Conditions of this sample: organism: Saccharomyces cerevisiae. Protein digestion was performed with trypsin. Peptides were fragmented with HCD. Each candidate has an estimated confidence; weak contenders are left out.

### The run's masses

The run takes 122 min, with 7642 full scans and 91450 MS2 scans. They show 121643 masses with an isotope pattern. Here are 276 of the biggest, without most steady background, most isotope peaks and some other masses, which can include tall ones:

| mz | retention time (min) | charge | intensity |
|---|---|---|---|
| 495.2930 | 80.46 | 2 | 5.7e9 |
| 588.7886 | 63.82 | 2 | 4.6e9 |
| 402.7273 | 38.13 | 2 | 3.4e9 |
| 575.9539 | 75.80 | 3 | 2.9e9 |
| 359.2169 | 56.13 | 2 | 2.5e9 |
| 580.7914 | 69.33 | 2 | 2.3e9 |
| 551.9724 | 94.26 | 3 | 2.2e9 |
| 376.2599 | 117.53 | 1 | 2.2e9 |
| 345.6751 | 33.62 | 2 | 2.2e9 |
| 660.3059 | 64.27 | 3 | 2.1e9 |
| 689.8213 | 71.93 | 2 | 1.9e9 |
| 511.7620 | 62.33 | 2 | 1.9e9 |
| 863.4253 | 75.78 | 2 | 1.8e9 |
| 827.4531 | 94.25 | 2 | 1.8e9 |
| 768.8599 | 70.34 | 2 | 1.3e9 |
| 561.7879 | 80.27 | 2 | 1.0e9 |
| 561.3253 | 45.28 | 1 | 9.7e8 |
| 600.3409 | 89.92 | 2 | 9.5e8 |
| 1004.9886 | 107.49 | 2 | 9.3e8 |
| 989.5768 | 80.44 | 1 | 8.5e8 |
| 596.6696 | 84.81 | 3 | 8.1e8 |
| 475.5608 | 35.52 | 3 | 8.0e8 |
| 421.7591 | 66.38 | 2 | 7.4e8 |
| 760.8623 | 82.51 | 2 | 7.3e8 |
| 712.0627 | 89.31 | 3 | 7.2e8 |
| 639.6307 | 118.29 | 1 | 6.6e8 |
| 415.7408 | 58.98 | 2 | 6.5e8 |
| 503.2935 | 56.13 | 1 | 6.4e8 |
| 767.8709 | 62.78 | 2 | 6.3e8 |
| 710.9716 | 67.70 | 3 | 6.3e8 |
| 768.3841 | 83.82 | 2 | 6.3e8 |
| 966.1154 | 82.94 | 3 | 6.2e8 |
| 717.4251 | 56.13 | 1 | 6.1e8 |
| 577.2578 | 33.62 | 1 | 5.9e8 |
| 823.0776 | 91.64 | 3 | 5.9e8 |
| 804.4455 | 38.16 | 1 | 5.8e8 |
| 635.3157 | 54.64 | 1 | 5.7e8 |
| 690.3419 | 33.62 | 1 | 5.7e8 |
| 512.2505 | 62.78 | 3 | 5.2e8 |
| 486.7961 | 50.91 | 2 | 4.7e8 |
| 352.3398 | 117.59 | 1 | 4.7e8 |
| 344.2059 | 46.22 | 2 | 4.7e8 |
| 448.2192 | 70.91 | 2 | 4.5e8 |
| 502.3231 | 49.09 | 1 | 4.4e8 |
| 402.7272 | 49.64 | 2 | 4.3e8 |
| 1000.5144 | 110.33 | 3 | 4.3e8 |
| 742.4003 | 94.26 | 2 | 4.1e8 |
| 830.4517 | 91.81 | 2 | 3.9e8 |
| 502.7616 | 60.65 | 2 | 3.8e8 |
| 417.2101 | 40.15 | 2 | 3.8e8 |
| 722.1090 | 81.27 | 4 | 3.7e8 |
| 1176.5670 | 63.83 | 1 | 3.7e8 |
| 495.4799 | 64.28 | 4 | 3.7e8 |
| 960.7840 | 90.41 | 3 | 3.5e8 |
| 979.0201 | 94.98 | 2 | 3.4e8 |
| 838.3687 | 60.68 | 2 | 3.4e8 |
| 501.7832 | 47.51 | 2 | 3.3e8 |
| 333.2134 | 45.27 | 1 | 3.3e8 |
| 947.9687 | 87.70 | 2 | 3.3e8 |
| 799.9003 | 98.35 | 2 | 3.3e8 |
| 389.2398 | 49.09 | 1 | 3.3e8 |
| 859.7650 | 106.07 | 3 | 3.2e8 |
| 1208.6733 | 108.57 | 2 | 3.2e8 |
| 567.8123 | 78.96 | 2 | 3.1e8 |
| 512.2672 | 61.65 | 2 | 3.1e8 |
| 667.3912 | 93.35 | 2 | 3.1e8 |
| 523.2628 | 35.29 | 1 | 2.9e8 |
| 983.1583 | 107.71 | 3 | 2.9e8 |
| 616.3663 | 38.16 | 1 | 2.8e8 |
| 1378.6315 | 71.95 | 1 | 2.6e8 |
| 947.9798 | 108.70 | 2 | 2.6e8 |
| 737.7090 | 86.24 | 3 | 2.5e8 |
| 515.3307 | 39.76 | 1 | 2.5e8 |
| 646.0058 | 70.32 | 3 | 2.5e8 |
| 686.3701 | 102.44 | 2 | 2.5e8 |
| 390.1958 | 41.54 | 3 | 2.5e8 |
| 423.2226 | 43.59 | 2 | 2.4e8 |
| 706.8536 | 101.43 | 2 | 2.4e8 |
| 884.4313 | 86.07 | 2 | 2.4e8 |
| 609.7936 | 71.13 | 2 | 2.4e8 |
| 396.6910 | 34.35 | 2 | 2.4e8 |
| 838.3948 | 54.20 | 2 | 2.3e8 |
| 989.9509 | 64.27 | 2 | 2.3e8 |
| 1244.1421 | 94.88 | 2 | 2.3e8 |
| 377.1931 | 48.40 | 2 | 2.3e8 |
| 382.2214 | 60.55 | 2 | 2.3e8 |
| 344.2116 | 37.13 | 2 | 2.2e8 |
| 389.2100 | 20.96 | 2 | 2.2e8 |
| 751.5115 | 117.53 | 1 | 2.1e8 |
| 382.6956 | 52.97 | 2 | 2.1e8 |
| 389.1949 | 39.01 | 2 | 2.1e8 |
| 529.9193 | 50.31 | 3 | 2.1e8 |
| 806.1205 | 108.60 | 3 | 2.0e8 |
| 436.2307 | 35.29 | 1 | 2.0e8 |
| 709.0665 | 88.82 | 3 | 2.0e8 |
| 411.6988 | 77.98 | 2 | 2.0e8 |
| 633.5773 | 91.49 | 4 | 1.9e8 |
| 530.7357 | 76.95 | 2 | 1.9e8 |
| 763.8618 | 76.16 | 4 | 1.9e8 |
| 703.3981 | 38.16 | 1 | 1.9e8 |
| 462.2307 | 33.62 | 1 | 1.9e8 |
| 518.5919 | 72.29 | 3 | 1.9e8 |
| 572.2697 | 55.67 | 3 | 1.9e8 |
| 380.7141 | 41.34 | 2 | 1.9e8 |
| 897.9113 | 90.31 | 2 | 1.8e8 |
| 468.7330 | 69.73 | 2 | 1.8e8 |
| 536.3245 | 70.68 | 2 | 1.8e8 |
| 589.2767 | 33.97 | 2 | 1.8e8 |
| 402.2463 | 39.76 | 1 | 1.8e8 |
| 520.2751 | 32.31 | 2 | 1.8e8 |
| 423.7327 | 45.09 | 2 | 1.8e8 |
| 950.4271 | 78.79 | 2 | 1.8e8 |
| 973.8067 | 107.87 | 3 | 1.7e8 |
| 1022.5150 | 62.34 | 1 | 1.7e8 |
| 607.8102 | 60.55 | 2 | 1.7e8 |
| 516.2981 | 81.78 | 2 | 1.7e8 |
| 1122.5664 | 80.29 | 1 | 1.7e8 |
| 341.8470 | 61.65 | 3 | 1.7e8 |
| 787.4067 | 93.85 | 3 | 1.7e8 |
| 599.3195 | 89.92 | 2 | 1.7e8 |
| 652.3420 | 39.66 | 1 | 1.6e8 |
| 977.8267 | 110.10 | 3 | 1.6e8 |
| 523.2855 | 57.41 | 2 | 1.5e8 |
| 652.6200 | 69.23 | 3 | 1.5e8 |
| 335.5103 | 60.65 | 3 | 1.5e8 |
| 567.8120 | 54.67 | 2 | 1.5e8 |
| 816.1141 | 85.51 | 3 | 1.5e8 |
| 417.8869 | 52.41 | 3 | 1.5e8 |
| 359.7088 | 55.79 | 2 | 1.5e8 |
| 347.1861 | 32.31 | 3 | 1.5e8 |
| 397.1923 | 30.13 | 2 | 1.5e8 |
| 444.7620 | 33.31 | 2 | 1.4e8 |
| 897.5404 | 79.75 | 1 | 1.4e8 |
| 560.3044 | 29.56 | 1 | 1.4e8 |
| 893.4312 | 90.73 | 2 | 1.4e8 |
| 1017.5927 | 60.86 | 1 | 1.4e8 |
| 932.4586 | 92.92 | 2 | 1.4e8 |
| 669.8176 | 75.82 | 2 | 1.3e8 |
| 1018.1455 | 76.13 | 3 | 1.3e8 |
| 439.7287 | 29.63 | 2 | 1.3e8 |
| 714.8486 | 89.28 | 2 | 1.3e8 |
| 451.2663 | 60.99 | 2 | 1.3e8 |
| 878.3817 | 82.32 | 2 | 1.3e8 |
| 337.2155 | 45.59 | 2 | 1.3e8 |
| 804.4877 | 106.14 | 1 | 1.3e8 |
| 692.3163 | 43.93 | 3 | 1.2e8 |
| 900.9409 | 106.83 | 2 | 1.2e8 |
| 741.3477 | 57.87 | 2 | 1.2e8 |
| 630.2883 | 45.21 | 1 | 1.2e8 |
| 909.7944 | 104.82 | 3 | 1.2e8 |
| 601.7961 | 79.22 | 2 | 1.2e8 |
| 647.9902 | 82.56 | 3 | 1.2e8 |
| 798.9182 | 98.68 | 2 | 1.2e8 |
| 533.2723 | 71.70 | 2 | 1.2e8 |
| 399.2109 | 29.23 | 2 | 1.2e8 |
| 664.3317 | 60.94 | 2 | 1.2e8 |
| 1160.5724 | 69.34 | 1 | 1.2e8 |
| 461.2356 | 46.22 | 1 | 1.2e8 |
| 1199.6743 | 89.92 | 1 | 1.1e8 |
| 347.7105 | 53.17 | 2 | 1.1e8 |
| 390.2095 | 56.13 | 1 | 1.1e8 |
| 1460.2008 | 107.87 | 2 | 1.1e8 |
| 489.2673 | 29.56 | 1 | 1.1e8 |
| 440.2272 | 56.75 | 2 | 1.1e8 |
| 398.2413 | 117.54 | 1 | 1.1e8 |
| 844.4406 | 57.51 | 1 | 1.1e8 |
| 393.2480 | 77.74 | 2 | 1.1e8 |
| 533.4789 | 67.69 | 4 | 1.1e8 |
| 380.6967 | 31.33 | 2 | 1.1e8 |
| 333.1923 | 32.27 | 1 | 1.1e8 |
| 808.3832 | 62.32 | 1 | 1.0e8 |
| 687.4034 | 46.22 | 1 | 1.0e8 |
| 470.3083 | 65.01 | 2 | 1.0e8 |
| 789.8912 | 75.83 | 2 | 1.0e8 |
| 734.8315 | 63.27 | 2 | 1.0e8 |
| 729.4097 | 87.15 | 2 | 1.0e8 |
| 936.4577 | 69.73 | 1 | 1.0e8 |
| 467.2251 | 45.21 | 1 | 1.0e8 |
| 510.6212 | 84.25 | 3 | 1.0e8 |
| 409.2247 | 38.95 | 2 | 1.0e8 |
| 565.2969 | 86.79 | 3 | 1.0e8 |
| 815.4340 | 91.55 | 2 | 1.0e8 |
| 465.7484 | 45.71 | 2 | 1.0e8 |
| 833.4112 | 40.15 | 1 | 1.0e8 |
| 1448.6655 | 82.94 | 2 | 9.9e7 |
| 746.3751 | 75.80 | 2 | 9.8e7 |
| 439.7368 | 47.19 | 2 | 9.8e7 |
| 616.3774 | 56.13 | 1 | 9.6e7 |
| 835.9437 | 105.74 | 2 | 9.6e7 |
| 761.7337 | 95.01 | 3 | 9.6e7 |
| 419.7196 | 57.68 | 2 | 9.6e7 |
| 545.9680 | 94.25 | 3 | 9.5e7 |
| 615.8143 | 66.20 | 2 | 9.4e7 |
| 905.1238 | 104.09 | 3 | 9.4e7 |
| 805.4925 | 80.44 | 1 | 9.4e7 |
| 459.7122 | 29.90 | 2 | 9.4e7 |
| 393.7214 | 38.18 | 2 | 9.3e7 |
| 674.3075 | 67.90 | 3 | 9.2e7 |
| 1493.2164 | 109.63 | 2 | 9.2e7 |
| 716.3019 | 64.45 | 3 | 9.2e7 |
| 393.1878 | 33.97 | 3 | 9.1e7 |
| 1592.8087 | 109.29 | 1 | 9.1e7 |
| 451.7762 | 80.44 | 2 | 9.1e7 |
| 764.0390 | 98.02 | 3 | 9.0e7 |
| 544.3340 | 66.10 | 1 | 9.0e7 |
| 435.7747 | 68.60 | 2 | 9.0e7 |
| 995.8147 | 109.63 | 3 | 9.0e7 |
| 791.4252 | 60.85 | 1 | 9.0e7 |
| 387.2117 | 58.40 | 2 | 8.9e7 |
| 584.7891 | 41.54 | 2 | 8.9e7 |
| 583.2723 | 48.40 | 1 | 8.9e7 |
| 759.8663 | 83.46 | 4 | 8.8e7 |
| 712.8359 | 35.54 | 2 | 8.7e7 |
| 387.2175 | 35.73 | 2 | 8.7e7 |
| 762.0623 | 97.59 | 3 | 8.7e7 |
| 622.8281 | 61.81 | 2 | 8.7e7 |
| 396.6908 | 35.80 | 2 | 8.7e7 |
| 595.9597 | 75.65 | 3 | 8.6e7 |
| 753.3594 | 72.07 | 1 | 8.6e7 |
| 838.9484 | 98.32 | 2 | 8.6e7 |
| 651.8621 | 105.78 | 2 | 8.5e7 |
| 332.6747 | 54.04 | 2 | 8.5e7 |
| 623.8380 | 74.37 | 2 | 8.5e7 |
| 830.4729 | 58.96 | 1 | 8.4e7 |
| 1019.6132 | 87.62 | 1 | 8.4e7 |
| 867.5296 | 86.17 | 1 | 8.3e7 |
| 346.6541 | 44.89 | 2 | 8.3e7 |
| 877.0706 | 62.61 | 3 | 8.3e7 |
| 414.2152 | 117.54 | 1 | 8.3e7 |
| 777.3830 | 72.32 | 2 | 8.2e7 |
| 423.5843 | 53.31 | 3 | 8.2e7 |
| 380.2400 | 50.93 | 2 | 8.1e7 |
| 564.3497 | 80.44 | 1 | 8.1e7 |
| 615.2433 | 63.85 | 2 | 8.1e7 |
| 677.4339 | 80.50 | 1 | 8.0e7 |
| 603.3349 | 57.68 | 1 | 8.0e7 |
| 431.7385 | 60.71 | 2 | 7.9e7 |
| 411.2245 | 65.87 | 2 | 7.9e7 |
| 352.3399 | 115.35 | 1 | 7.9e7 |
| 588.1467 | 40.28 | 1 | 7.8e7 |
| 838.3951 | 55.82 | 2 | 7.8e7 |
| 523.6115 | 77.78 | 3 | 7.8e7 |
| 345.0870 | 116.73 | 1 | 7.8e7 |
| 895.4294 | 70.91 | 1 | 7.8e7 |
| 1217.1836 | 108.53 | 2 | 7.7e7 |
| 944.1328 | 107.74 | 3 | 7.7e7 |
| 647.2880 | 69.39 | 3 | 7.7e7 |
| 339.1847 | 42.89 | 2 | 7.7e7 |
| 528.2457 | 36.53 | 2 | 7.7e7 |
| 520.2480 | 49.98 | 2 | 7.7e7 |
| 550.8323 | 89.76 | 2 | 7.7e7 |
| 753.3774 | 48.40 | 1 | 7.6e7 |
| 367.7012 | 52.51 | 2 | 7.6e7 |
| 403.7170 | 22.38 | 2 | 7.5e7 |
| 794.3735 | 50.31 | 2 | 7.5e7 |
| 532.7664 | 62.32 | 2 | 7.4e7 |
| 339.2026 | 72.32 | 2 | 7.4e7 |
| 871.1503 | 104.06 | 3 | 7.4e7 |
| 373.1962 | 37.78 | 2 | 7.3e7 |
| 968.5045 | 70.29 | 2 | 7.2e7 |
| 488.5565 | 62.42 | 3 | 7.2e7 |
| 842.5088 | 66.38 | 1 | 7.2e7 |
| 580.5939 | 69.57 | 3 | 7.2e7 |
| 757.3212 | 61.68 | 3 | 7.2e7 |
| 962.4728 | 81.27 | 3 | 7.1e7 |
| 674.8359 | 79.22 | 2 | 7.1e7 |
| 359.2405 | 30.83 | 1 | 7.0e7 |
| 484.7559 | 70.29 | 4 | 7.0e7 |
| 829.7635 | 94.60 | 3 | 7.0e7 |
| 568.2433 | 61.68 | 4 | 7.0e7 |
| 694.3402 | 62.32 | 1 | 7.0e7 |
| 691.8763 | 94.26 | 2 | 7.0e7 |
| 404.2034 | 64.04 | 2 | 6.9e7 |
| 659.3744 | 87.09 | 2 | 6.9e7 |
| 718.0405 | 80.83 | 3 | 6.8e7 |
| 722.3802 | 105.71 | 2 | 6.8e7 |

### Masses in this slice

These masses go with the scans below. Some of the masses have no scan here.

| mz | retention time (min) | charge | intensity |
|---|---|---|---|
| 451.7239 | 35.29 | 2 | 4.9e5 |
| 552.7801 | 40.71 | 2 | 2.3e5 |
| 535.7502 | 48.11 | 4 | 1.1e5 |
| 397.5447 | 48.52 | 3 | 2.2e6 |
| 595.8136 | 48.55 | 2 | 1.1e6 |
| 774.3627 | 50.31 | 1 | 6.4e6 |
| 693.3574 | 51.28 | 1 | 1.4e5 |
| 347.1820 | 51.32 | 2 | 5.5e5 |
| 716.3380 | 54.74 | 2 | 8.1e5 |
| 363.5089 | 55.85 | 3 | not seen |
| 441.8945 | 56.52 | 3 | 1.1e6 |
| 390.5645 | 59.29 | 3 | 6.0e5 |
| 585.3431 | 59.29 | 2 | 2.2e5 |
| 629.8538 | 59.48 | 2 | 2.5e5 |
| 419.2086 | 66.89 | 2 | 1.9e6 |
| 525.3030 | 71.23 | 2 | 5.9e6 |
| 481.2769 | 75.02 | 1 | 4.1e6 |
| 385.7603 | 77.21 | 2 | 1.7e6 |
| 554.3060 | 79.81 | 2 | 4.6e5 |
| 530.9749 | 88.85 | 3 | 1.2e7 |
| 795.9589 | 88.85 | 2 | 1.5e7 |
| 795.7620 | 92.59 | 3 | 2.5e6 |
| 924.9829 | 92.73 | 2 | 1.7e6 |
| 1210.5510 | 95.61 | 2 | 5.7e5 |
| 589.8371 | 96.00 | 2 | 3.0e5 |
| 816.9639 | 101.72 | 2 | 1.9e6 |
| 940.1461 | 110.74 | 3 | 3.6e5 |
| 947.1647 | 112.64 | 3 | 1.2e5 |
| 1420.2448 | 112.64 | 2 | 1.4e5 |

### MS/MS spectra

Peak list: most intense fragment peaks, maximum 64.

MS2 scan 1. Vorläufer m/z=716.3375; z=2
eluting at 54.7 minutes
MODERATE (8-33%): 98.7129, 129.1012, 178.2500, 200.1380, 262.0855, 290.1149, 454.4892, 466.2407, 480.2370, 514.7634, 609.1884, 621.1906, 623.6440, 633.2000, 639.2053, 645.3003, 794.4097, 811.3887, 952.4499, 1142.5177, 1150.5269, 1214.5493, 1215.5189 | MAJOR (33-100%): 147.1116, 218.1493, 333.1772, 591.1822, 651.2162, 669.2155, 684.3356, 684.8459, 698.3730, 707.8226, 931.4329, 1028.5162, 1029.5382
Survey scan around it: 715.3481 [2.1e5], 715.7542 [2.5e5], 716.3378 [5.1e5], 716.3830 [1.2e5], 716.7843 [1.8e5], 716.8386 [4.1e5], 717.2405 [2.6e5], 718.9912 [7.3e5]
Sequences that fit:
- AAM(ox)NPHNTVFDAK (confidence 99%)
Explained peaks: 129.10 y1-H2O, 147.11 y1, 200.14 y2-H2O, 218.15 y2, 262.09 internal M(ox)N, 290.11 b3, 333.18 y3, 466.24 y8²⁺, 480.24 y4, 514.76 y9²⁺, 645.30 y11²⁺, 684.34 p-CH4SO²⁺, 707.82 p-NH3²⁺, 794.41 y7, 1028.52 y9, 1150.53 b11-CH4SO, 1214.55 b11

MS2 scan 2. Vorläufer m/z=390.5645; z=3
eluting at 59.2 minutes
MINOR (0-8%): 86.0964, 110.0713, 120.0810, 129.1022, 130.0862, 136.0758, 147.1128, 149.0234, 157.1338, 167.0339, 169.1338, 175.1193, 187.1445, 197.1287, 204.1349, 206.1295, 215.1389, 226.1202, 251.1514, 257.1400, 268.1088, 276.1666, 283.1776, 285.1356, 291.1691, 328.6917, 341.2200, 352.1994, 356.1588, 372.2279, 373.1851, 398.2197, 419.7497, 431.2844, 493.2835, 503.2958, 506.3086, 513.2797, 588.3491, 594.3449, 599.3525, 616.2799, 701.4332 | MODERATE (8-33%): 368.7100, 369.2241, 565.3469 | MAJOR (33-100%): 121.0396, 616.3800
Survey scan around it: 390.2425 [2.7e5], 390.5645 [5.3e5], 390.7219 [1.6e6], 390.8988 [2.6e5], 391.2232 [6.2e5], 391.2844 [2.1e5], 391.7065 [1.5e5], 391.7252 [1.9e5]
Sequences that fit:
- ALFHLAQNKK (confidence 90%)
Explained peaks: 86.10 imm L/I, 110.07 imm H, 120.08 imm F, 129.10 y1-H2O, 130.09 y1-NH3, 147.11 y1, 157.13 a2, 372.23 y3-NH3, 419.75 y7²⁺, 493.28 y8²⁺, 588.35 y5, 701.43 y6

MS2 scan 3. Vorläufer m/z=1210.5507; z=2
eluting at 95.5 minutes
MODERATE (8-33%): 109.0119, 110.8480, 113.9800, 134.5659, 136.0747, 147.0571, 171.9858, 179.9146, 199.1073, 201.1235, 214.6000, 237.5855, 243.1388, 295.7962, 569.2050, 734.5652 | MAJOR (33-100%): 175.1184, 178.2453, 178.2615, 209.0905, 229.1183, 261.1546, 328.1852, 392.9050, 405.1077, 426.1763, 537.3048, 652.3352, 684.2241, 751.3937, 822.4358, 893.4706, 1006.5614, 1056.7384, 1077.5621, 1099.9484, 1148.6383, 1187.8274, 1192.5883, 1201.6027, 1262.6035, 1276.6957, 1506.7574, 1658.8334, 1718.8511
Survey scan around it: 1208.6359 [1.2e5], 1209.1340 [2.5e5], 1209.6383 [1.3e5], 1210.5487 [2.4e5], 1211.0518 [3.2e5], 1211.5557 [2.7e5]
Sequences that fit:
- EPAC[+71.0371]DDPDTEQAALAAVDYINK (confidence 90%)
Explained peaks: 136.07 imm Y, 199.11 a2, 209.09 b2-H2O, 261.15 y2, 405.11 internal C[+71.0371]DD, 537.30 y4, 569.21 b5-H2O, 652.34 y5, 684.22 b6-H2O, 751.39 y6, 822.44 y7, 893.47 y8, 1006.56 y9, 1148.64 y11, 1276.70 y12, 1506.76 y14, 1718.85 y16

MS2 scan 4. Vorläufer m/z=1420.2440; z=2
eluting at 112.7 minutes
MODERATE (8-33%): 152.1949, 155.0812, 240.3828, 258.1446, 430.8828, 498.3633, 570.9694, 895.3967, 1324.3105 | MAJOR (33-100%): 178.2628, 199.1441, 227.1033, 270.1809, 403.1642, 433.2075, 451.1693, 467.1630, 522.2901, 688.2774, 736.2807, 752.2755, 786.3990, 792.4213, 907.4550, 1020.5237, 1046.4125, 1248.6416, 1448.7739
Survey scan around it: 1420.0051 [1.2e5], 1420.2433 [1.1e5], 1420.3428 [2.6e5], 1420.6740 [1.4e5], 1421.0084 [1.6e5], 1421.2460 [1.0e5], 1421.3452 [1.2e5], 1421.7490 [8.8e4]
Sequences that fit:
- VVAVFDLGGGTFDISILDIDNGVFEVK (confidence 90%)
Explained peaks: 199.14 b2, 270.18 b3, 433.21 internal AVFD, 522.29 y4, 792.42 y7, 907.46 y8, 1020.52 y9, 1248.64 y11, 1448.77 y13

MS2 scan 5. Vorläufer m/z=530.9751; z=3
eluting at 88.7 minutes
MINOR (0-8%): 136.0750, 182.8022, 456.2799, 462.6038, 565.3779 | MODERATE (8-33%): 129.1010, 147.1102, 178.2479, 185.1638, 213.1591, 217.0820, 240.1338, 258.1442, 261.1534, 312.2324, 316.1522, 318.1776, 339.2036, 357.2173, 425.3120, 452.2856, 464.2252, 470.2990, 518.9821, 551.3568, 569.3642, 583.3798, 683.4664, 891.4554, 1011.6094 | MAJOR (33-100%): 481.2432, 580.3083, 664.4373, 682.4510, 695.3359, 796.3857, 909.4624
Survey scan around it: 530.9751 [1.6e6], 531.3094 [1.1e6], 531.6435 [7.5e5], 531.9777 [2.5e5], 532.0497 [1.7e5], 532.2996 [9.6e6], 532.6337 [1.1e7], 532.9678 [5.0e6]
Sequences that fit:
- EKVIVILTDVYGNK (confidence 99%)
Explained peaks: 129.10 y1-H2O, 136.08 imm Y, 147.11 y1, 185.16 internal VI-CO, 213.16 internal VI, 217.08 internal TD, 240.13 b2-H2O, 258.14 b2, 261.15 y2, 316.15 internal TDV, 318.18 y3, 339.20 b3-H2O, 357.22 b3, 425.31 internal VIVI, 452.29 b4-H2O, 470.30 b4, 481.24 y4, 551.36 b5-H2O, 569.36 b5, 580.31 y5, 664.44 b6-H2O, 682.45 b6, 695.34 y6, 796.39 y7, 891.46 y8-H2O, 909.46 y8, 1011.61 b9

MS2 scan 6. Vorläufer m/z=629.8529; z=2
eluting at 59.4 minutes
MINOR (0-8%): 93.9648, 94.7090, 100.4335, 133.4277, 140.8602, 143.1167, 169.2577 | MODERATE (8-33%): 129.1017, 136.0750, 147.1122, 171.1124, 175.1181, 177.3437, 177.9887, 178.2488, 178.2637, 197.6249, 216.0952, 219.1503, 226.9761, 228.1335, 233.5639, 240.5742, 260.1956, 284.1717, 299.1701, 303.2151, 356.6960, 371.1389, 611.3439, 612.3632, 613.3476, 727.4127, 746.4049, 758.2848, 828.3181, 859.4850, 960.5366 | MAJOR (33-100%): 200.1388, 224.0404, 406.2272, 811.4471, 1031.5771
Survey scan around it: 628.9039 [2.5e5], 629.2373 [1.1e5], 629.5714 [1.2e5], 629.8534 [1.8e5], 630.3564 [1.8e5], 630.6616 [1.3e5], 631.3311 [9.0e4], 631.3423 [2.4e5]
Sequences that fit:
- NIATIDVEQKK (confidence 99%)
Explained peaks: 129.10 y1-H2O, 147.11 y1, 200.14 a2, 228.13 b2, 299.17 b3, 746.40 y6, 859.49 y7, 960.54 y8, 1031.58 y9

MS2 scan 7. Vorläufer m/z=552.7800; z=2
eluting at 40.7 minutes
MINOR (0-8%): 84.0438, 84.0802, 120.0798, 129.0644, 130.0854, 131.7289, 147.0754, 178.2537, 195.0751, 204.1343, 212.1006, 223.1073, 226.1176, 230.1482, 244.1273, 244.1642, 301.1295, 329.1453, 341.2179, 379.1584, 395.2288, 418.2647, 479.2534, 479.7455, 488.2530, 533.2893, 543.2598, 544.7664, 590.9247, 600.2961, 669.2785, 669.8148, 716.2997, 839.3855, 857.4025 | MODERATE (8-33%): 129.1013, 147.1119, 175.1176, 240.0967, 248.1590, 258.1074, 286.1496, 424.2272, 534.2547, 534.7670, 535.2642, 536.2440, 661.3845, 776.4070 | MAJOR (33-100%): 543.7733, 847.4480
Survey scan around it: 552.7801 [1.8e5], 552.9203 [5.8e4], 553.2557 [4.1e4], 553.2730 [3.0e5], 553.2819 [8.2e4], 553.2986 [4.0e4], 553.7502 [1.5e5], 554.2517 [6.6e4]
Sequences that fit:
- EQADKDAVTK (confidence 99%)
Explained peaks: 84.04 imm E-H2O, 84.08 imm K-NH3, 129.10 y1-H2O, 130.09 y1-NH3, 147.11 y1, 230.15 y2-H2O, 240.10 b2-H2O, 244.13 internal DK, 248.16 y2, 258.11 b2, 329.15 b3, 418.26 y4, 424.23 y8²⁺, 479.25 y9-H2O²⁺, 479.75 y9-NH3²⁺, 488.25 y9²⁺, 533.29 y5, 543.77 p-H2O²⁺, 661.38 y6, 669.28 b6-H2O, 776.41 y7, 839.39 b8-H2O, 847.45 y8, 857.40 b8

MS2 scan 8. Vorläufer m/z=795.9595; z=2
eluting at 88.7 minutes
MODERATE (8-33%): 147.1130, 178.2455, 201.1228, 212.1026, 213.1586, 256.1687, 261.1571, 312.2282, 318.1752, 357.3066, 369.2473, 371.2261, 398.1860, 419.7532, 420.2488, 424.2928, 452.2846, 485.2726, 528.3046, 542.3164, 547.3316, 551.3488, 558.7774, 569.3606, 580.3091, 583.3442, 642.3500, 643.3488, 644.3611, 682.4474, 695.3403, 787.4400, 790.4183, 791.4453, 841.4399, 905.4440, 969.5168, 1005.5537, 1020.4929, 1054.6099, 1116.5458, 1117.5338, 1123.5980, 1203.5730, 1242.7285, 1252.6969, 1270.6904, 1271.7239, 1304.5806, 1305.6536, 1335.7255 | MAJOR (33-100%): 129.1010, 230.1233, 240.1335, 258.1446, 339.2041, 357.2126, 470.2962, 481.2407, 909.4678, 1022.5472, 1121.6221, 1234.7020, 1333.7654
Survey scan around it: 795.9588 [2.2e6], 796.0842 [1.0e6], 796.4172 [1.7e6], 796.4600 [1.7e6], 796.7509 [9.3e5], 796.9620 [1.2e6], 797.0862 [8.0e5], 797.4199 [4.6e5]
Same neutral mass as scan 5, at another charge and at about the same time. Shared peaks include that scan's b6, y1, y2, y3, y4, y5, y6 and y8.
Sequences that fit:
- EKVIVILTDVYGNK (confidence 99%)
Explained peaks: 129.10 y1-H2O, 147.11 y1, 213.16 internal VI, 240.13 b2-H2O, 258.14 b2, 261.16 y2, 312.23 internal VIV, 318.18 y3, 339.20 b3-H2O, 357.21 b3, 452.28 b4-H2O, 470.30 b4, 481.24 y4, 547.33 b10-NH3²⁺, 551.35 b5-H2O, 569.36 b5, 580.31 y5, 682.45 b6, 695.34 y6, 787.44 p-NH3²⁺, 909.47 y8, 1022.55 y9, 1121.62 y10, 1234.70 y11, 1333.77 y12

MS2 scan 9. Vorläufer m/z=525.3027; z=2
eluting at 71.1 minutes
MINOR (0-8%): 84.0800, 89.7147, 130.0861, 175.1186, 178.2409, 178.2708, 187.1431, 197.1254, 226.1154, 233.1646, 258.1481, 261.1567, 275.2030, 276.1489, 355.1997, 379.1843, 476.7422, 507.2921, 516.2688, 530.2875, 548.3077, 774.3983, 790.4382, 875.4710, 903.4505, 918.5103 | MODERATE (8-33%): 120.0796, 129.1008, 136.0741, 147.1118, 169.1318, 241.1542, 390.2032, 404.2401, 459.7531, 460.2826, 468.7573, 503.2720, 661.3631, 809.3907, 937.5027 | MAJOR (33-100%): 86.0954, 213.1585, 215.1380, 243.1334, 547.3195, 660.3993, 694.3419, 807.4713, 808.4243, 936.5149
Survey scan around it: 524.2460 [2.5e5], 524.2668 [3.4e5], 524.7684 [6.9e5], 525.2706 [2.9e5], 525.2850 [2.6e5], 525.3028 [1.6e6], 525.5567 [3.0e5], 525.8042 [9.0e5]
Sequences that fit:
- IEFLSANKK (confidence 99%)
Explained peaks: 84.08 imm K-NH3, 86.10 imm L/I, 120.08 imm F, 129.10 y1-H2O, 130.09 y1-NH3, 147.11 y1, 215.14 a2, 243.13 b2, 275.20 y2, 390.20 b3, 404.24 y7²⁺, 459.75 y8-H2O²⁺, 460.28 y4, 468.76 y8²⁺, 530.29 y5-NH3, 547.32 y5, 660.40 y6, 661.36 b6, 790.44 y7-NH3, 807.47 y7, 918.51 y8-H2O, 936.51 y8

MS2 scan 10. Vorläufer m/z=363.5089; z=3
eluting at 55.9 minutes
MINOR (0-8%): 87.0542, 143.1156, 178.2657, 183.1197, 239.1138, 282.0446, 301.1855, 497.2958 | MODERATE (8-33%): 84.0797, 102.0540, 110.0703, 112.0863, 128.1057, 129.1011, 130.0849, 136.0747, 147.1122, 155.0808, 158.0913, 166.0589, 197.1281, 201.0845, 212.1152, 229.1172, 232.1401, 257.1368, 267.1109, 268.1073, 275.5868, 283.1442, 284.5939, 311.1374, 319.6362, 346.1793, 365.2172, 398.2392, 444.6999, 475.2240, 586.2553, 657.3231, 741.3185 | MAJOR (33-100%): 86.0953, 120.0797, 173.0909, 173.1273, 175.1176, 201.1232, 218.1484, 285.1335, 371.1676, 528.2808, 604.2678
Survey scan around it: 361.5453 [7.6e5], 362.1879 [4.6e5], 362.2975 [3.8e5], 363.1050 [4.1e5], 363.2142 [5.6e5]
Sequences that fit:
- SLFHEEGNR (confidence 99%)
Explained peaks: 86.10 imm L/I, 87.05 imm N, 102.05 imm E, 110.07 imm H, 112.09 imm R-NH3, 120.08 imm F, 158.09 y1-NH3, 173.13 a2, 175.12 y1, 201.12 b2, 257.14 internal FH-CO, 285.13 internal FH, 346.18 y3, 371.17 y6²⁺, 444.70 y7²⁺, 475.22 y4, 586.26 y5-H2O, 604.27 y5, 741.32 y6

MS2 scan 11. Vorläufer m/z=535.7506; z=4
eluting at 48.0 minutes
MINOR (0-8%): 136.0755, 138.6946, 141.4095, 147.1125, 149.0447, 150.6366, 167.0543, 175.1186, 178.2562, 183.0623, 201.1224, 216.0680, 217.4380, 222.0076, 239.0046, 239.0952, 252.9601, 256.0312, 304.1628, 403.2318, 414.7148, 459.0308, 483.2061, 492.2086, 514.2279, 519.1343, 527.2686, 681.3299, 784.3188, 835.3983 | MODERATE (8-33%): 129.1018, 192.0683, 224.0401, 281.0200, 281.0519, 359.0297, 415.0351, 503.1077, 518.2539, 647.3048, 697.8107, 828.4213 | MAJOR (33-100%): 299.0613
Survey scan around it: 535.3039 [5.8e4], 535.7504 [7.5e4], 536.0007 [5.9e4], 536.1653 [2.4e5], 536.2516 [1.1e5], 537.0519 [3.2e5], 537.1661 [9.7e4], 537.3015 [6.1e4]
Sequences that fit:
- KQPHKAEDESEDVEDVER (confidence 90%)
Explained peaks: 175.12 y1, 304.16 y2, 403.23 y3, 518.25 y4, 647.30 y5, 697.81 b12²⁺

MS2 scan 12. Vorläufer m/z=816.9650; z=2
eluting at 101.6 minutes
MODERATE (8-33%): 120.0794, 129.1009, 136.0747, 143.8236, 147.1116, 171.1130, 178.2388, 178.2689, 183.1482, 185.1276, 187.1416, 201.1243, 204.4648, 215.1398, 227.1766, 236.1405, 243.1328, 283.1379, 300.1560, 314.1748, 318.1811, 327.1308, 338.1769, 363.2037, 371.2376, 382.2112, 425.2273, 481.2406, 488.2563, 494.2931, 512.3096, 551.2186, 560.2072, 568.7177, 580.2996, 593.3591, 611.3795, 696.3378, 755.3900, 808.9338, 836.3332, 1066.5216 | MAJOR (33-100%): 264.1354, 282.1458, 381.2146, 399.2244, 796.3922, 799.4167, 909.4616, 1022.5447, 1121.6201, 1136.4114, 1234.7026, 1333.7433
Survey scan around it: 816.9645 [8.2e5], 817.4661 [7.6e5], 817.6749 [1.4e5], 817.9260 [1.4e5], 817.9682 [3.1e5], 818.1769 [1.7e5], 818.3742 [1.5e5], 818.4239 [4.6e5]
Relative to scan 8, the neutral mass is about 42.01 Da heavier. Shared peaks include that scan's y1, y3, y4, y5, y8, y9, y10 and y11. Moved by the same mass: that scan's b2 to 300.16, b3 to 399.22, b4 to 512.31, b5 to 611.38.
Sequences that fit:
- EK(ac)VIVILTDVYGNK (confidence 70%)
- (ac)-EKVIVILTDVYGNK (confidence 15%)
Explained peaks for the leading candidate: 129.10 y1-H2O, 136.07 imm Y, 147.11 y1, 215.14 internal LT, 227.18 internal IL, 282.15 b2-H2O, 300.16 b2, 318.18 y3, 381.21 b3-H2O, 399.22 b3, 481.24 y4, 494.29 b4-H2O, 512.31 b4, 580.30 y5, 593.36 b5-H2O, 611.38 b5, 796.39 y7, 909.46 y8, 1022.54 y9, 1121.62 y10, 1234.70 y11

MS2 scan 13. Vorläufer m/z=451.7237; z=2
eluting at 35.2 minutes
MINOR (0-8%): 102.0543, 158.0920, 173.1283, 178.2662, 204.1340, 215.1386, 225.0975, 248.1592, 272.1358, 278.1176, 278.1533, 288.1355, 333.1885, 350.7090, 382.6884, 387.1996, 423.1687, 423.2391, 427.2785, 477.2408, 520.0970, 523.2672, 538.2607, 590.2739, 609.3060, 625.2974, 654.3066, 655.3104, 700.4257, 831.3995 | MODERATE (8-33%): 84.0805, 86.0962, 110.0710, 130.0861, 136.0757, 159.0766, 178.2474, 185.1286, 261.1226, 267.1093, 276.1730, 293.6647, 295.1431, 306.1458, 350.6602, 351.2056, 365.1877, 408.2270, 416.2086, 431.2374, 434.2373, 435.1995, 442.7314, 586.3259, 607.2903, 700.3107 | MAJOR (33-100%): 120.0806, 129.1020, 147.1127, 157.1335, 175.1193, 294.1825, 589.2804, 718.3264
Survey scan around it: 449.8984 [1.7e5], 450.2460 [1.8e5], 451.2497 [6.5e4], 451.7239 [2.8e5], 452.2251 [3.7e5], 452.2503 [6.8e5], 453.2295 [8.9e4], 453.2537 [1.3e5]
Sequences that fit:
- ALEHSSMK (confidence 99%)
Explained peaks: 84.08 imm K-NH3, 86.10 imm L/I, 102.05 imm E, 110.07 imm H, 129.10 y1-H2O, 130.09 y1-NH3, 147.11 y1, 157.13 a2, 185.13 b2, 225.10 internal HS, 261.12 y2-NH3, 267.11 internal EH, 278.15 y2, 295.14 y5²⁺, 350.66 y6-H2O²⁺, 365.19 y3, 416.21 y7²⁺, 435.20 y4-NH3, 538.26 b5, 589.28 y5, 607.29 b6-H2O, 625.30 b6, 700.31 y6-H2O, 718.33 y6, 831.40 y7

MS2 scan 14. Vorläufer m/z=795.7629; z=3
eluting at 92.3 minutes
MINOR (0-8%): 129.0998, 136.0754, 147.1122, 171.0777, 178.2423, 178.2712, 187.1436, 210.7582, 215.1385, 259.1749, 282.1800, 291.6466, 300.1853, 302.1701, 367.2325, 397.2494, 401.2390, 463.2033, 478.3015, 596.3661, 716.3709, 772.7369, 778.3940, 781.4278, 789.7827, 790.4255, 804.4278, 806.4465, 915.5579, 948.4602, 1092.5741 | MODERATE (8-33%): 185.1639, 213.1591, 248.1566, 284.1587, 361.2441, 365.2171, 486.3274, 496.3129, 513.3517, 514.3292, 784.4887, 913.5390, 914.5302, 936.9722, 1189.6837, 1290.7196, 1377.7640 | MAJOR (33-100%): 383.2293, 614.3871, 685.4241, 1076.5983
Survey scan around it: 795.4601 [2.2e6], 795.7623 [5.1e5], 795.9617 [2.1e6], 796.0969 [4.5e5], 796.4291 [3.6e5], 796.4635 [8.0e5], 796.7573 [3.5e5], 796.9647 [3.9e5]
Sequences that fit:
- DYELFKLVSTIYEVAPGVLTK (confidence 90%)
Explained peaks: 136.08 imm Y, 147.11 y1, 185.16 internal LV-CO, 187.14 internal TI-CO, 213.16 internal LV, 215.14 internal TI, 248.16 y2, 259.17 y5²⁺, 284.16 internal STI-H2O, 302.17 internal STI, 361.24 y3, 367.23 internal PGVL, 401.24 internal LVST, 596.37 y6-H2O, 614.39 y6, 685.42 y7, 784.49 y8, 913.54 y9, 1076.60 y10, 1189.68 y11, 1290.72 y12, 1377.76 y13

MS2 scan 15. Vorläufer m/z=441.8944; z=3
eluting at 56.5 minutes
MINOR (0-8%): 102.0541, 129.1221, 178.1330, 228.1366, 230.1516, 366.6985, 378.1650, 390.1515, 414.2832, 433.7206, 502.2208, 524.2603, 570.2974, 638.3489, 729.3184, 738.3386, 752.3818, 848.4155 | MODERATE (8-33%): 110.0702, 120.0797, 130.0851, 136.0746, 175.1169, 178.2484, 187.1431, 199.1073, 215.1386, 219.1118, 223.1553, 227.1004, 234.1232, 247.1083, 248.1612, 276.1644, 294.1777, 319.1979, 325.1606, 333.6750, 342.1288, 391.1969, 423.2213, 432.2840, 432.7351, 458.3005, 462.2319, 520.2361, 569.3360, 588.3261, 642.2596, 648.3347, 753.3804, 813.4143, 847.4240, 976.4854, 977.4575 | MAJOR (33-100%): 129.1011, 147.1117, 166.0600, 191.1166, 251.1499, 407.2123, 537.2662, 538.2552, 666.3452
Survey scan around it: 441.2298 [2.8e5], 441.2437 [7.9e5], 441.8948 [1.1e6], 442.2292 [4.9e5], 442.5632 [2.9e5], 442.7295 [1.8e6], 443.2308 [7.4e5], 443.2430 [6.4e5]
Sequences that fit:
- IHPEDYHLATK (confidence 99%)
Explained peaks: 102.05 imm E, 110.07 imm H, 129.10 y1-H2O, 130.09 y1-NH3, 136.07 imm Y, 147.11 y1, 223.16 a2, 230.15 y2-H2O, 248.16 y2, 251.15 b2, 276.16 y5-H2O²⁺, 319.20 y3, 342.13 internal PED, 366.70 y6²⁺, 378.17 b6²⁺, 432.28 y4, 537.27 y9²⁺, 569.34 y5, 847.42 y7, 976.49 y8

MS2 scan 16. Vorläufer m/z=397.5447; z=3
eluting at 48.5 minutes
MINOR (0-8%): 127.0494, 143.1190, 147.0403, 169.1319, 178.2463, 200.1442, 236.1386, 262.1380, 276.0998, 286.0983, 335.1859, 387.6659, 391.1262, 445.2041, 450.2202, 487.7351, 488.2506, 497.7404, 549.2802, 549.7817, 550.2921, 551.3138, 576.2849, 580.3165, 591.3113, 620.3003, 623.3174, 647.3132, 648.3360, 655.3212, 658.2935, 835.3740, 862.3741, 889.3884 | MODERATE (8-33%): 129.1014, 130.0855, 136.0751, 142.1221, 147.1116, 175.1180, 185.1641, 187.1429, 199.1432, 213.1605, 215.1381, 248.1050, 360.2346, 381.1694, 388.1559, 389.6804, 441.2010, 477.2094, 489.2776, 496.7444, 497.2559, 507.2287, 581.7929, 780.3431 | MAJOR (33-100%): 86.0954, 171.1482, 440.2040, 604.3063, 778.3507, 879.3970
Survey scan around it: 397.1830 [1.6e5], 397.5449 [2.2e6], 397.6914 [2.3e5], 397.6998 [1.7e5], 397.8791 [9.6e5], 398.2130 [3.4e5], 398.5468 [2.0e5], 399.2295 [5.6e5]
Sequences that fit:
- VVITC[+71.0371]DEGKR (confidence 90%)
Explained peaks: 86.10 imm L/I, 171.15 a2, 175.12 y1, 185.16 internal VI-CO, 187.14 internal IT-CO, 199.14 b2, 200.14 b2 iso1, 213.16 internal VI, 215.14 internal IT, 236.14 y4-H2O²⁺, 248.11 internal TC[+71.0371]-CO, 276.10 internal TC[+71.0371], 360.23 y3, 381.17 y6-NH3²⁺, 389.68 y6²⁺, 391.13 internal TC[+71.0371]D, 440.20 y7²⁺, 487.74 y8-H2O²⁺, 488.25 internal VITC[+71.0371], 489.28 y4, 496.74 y8²⁺, 604.31 y5, 778.35 y6, 862.37 y7-NH3, 879.40 y7

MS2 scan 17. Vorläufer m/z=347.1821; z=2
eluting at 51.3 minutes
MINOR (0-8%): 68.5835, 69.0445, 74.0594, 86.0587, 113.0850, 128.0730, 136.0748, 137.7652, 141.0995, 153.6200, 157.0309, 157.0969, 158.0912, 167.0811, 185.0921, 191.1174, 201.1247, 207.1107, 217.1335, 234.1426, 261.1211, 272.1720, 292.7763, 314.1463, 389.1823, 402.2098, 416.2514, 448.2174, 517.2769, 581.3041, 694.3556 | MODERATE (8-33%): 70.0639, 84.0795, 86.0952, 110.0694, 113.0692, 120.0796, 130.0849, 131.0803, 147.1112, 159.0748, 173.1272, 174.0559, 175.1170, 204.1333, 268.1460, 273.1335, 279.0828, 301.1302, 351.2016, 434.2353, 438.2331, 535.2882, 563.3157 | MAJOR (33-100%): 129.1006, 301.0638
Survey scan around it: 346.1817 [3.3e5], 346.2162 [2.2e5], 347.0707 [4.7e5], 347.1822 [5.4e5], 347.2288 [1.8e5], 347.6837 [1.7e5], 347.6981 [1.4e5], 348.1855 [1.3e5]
Sequences that fit:
- GTPSFGK (confidence 85%)
Explained peaks: 70.06 imm P, 74.06 imm T, 84.08 imm K-NH3, 120.08 imm F, 129.10 y1-H2O, 130.08 y1-NH3, 131.08 a2, 147.11 y1, 159.07 b2, 204.13 y2, 268.15 y5²⁺, 351.20 y3, 389.18 internal PSFG, 438.23 y4, 517.28 y5-H2O, 535.29 y5

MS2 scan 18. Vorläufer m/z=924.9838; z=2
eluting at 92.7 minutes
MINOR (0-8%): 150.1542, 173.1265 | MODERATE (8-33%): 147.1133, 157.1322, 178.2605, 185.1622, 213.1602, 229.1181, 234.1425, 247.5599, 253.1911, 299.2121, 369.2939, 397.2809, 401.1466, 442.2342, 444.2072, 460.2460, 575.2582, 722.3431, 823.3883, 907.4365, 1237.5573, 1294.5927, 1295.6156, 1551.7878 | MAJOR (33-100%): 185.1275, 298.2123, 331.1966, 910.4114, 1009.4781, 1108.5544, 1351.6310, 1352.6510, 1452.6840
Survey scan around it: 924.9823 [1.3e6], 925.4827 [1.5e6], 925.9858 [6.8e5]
Sequences that fit:
- LALVTGGEVVSTFDEPSK (confidence 99%)
Explained peaks: 147.11 y1, 157.13 a2, 185.13 b2, 213.16 internal LV, 229.12 internal EV, 234.14 y2, 298.21 b3, 331.20 y3, 397.28 b4, 442.23 y4-H2O, 460.25 y4, 575.26 y5, 722.34 y6, 823.39 y7, 910.41 y8, 1009.48 y9, 1108.55 y10, 1294.59 y12, 1351.63 y13, 1452.68 y14

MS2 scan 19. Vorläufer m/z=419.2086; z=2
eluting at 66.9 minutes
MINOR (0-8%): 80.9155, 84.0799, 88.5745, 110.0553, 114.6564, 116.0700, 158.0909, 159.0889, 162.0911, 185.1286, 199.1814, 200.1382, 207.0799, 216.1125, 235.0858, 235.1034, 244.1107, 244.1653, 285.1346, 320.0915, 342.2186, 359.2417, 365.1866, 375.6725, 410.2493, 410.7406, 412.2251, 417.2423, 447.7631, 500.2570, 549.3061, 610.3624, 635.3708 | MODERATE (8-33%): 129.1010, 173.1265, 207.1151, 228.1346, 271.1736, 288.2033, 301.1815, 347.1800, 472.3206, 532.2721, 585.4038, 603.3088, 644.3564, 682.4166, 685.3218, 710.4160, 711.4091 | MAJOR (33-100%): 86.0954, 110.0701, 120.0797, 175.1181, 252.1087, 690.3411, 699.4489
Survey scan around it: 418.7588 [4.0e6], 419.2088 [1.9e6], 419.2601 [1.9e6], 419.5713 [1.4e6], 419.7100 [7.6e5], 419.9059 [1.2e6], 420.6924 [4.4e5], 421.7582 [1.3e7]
Sequences that fit:
- FSADELR (confidence 99%)
Explained peaks: 86.10 imm L/I, 120.08 imm F, 158.09 y1-NH3, 175.12 y1, 207.12 a2, 235.10 b2, 271.17 y2-NH3, 288.20 y2, 417.24 y3, 532.27 y4, 603.31 y5, 690.34 y6
Looks chimeric with: HNILALR (2+, m/z 418.76): 252.11 b2, 359.24 y3, 472.32 y4, 585.40 y5, 699.45 y6

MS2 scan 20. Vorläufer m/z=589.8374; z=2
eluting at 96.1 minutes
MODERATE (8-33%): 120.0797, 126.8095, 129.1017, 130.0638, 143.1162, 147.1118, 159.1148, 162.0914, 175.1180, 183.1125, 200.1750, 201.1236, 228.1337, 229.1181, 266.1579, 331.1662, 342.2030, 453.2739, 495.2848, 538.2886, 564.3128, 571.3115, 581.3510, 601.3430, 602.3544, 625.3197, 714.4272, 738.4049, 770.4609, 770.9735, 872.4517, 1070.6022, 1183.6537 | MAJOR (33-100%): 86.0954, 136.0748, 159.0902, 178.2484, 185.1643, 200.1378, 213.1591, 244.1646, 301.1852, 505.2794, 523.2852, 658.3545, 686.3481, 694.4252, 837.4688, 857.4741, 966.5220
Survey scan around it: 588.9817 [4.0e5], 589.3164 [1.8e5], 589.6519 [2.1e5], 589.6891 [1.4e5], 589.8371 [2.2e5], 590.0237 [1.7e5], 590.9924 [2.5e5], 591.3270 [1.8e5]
Sequences that fit:
- LVEVLSDYLK (confidence 99%)
Explained peaks: 86.10 imm L/I, 129.10 y1-H2O, 136.07 imm Y, 147.11 y1, 185.16 a2, 213.16 b2, 342.20 b3, 538.29 y4, 625.32 y5, 738.40 y6, 837.47 y7, 966.52 y8

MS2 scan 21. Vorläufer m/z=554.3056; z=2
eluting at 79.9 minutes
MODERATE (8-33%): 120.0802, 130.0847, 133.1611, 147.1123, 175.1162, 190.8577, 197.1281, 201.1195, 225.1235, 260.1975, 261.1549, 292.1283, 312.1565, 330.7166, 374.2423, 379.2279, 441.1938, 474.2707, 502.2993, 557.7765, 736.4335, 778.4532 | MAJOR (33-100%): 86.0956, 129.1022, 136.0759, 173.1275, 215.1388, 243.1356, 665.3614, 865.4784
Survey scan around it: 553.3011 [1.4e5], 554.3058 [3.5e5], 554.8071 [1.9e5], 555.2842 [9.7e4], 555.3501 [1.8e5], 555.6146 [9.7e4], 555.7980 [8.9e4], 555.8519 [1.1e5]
Sequences that fit:
- ELSIYQLNK (confidence 99%)
Explained peaks: 86.10 imm L/I, 129.10 y1-H2O, 130.08 y1-NH3, 136.08 imm Y, 147.11 y1, 215.14 a2, 225.12 b2-H2O, 243.14 b2, 261.15 y2, 292.13 internal YQ, 312.16 b3-H2O, 374.24 y3, 502.30 y4, 665.36 y5, 778.45 y6, 865.48 y7

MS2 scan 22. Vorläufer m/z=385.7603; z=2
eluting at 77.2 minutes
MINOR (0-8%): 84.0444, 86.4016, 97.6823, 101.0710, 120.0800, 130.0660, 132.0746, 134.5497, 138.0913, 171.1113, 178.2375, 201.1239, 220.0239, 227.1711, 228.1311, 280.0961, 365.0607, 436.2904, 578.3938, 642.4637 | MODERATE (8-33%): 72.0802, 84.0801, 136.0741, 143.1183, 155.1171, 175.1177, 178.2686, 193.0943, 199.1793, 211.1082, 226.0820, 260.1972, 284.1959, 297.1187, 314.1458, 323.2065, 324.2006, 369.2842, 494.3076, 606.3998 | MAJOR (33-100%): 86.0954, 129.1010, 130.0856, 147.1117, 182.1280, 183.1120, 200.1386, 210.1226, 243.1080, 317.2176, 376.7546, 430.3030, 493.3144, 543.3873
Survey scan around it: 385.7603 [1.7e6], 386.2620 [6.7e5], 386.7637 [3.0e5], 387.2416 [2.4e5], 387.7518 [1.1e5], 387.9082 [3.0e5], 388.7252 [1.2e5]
Sequences that fit:
- QVLLGLK (confidence 95%)
Explained peaks: 72.08 imm V, 84.04 imm Q-NH3, 84.08 imm K-NH3, 86.10 imm L/I, 101.07 a1, 129.10 y1-H2O, 130.09 y1-NH3, 143.12 internal LG-CO, 147.11 y1, 171.11 internal LG, 200.14 a2, 210.12 b2-H2O, 211.11 b2-NH3, 228.13 b2, 260.20 y2, 284.20 internal LLG, 317.22 y3, 323.21 b3-H2O, 376.75 p-H2O²⁺, 430.30 y4, 436.29 b4-H2O, 493.31 b5-H2O, 543.39 y5, 606.40 b6-H2O, 642.46 y6

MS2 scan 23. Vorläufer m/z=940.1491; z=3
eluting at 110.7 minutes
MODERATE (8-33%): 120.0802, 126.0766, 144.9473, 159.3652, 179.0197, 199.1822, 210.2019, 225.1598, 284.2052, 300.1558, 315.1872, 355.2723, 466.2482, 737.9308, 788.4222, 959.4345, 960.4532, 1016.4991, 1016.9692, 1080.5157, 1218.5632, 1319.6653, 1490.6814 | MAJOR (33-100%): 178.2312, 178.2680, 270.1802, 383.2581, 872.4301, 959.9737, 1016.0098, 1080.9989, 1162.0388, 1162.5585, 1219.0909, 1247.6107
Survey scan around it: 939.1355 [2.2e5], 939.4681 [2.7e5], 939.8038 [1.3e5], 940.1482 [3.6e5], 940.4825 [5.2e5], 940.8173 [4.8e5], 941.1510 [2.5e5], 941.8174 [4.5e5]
Sequences that fit:
- LGVLIYELGELQDQFIDKYDQYR (confidence 90%)
Explained peaks: 120.08 imm F, 270.18 b3, 300.16 internal ELG, 355.27 a4, 383.26 b4, 466.25 y3, 872.43 y6, 959.43 y15²⁺, 1016.01 y16²⁺, 1080.52 y17²⁺, 1162.04 y18²⁺, 1247.61 y9, 1490.68 y11

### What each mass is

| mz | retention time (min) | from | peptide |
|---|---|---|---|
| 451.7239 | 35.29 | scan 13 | ALEHSSMK |
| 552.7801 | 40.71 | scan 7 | EQADKDAVTK |
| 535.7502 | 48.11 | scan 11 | KQPHKAEDESEDVEDVER |
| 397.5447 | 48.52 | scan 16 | VVITC[+71.0371]DEGKR |
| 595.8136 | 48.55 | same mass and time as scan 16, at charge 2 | VVITC[+71.0371]DEGKR |
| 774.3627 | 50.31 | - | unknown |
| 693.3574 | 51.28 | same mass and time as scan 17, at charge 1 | GTPSFGK |
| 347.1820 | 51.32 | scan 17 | GTPSFGK |
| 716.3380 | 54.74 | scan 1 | AAM(ox)NPHNTVFDAK |
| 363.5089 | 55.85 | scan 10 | SLFHEEGNR |
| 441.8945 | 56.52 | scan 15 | IHPEDYHLATK |
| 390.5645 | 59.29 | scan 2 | ALFHLAQNKK |
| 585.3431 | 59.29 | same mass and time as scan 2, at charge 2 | ALFHLAQNKK |
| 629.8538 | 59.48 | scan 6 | NIATIDVEQKK |
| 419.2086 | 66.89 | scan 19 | FSADELR |
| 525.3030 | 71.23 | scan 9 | IEFLSANKK |
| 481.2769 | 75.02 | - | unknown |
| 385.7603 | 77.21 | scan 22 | QVLLGLK |
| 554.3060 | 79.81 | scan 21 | ELSIYQLNK |
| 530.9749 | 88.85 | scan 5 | EKVIVILTDVYGNK |
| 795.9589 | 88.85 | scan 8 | EKVIVILTDVYGNK |
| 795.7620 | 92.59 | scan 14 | DYELFKLVSTIYEVAPGVLTK |
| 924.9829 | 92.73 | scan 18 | LALVTGGEVVSTFDEPSK |
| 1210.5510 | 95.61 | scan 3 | EPAC[+71.0371]DDPDTEQAALAAVDYINK |
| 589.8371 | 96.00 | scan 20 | LVEVLSDYLK |
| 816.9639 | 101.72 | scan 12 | EK(ac)VIVILTDVYGNK (site uncertain) |
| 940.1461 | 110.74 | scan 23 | LGVLIYELGELQDQFIDKYDQYR |
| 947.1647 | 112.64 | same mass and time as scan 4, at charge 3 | VVAVFDLGGGTFDISILDIDNGVFEVK |
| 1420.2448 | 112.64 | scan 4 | VVAVFDLGGGTFDISILDIDNGVFEVK |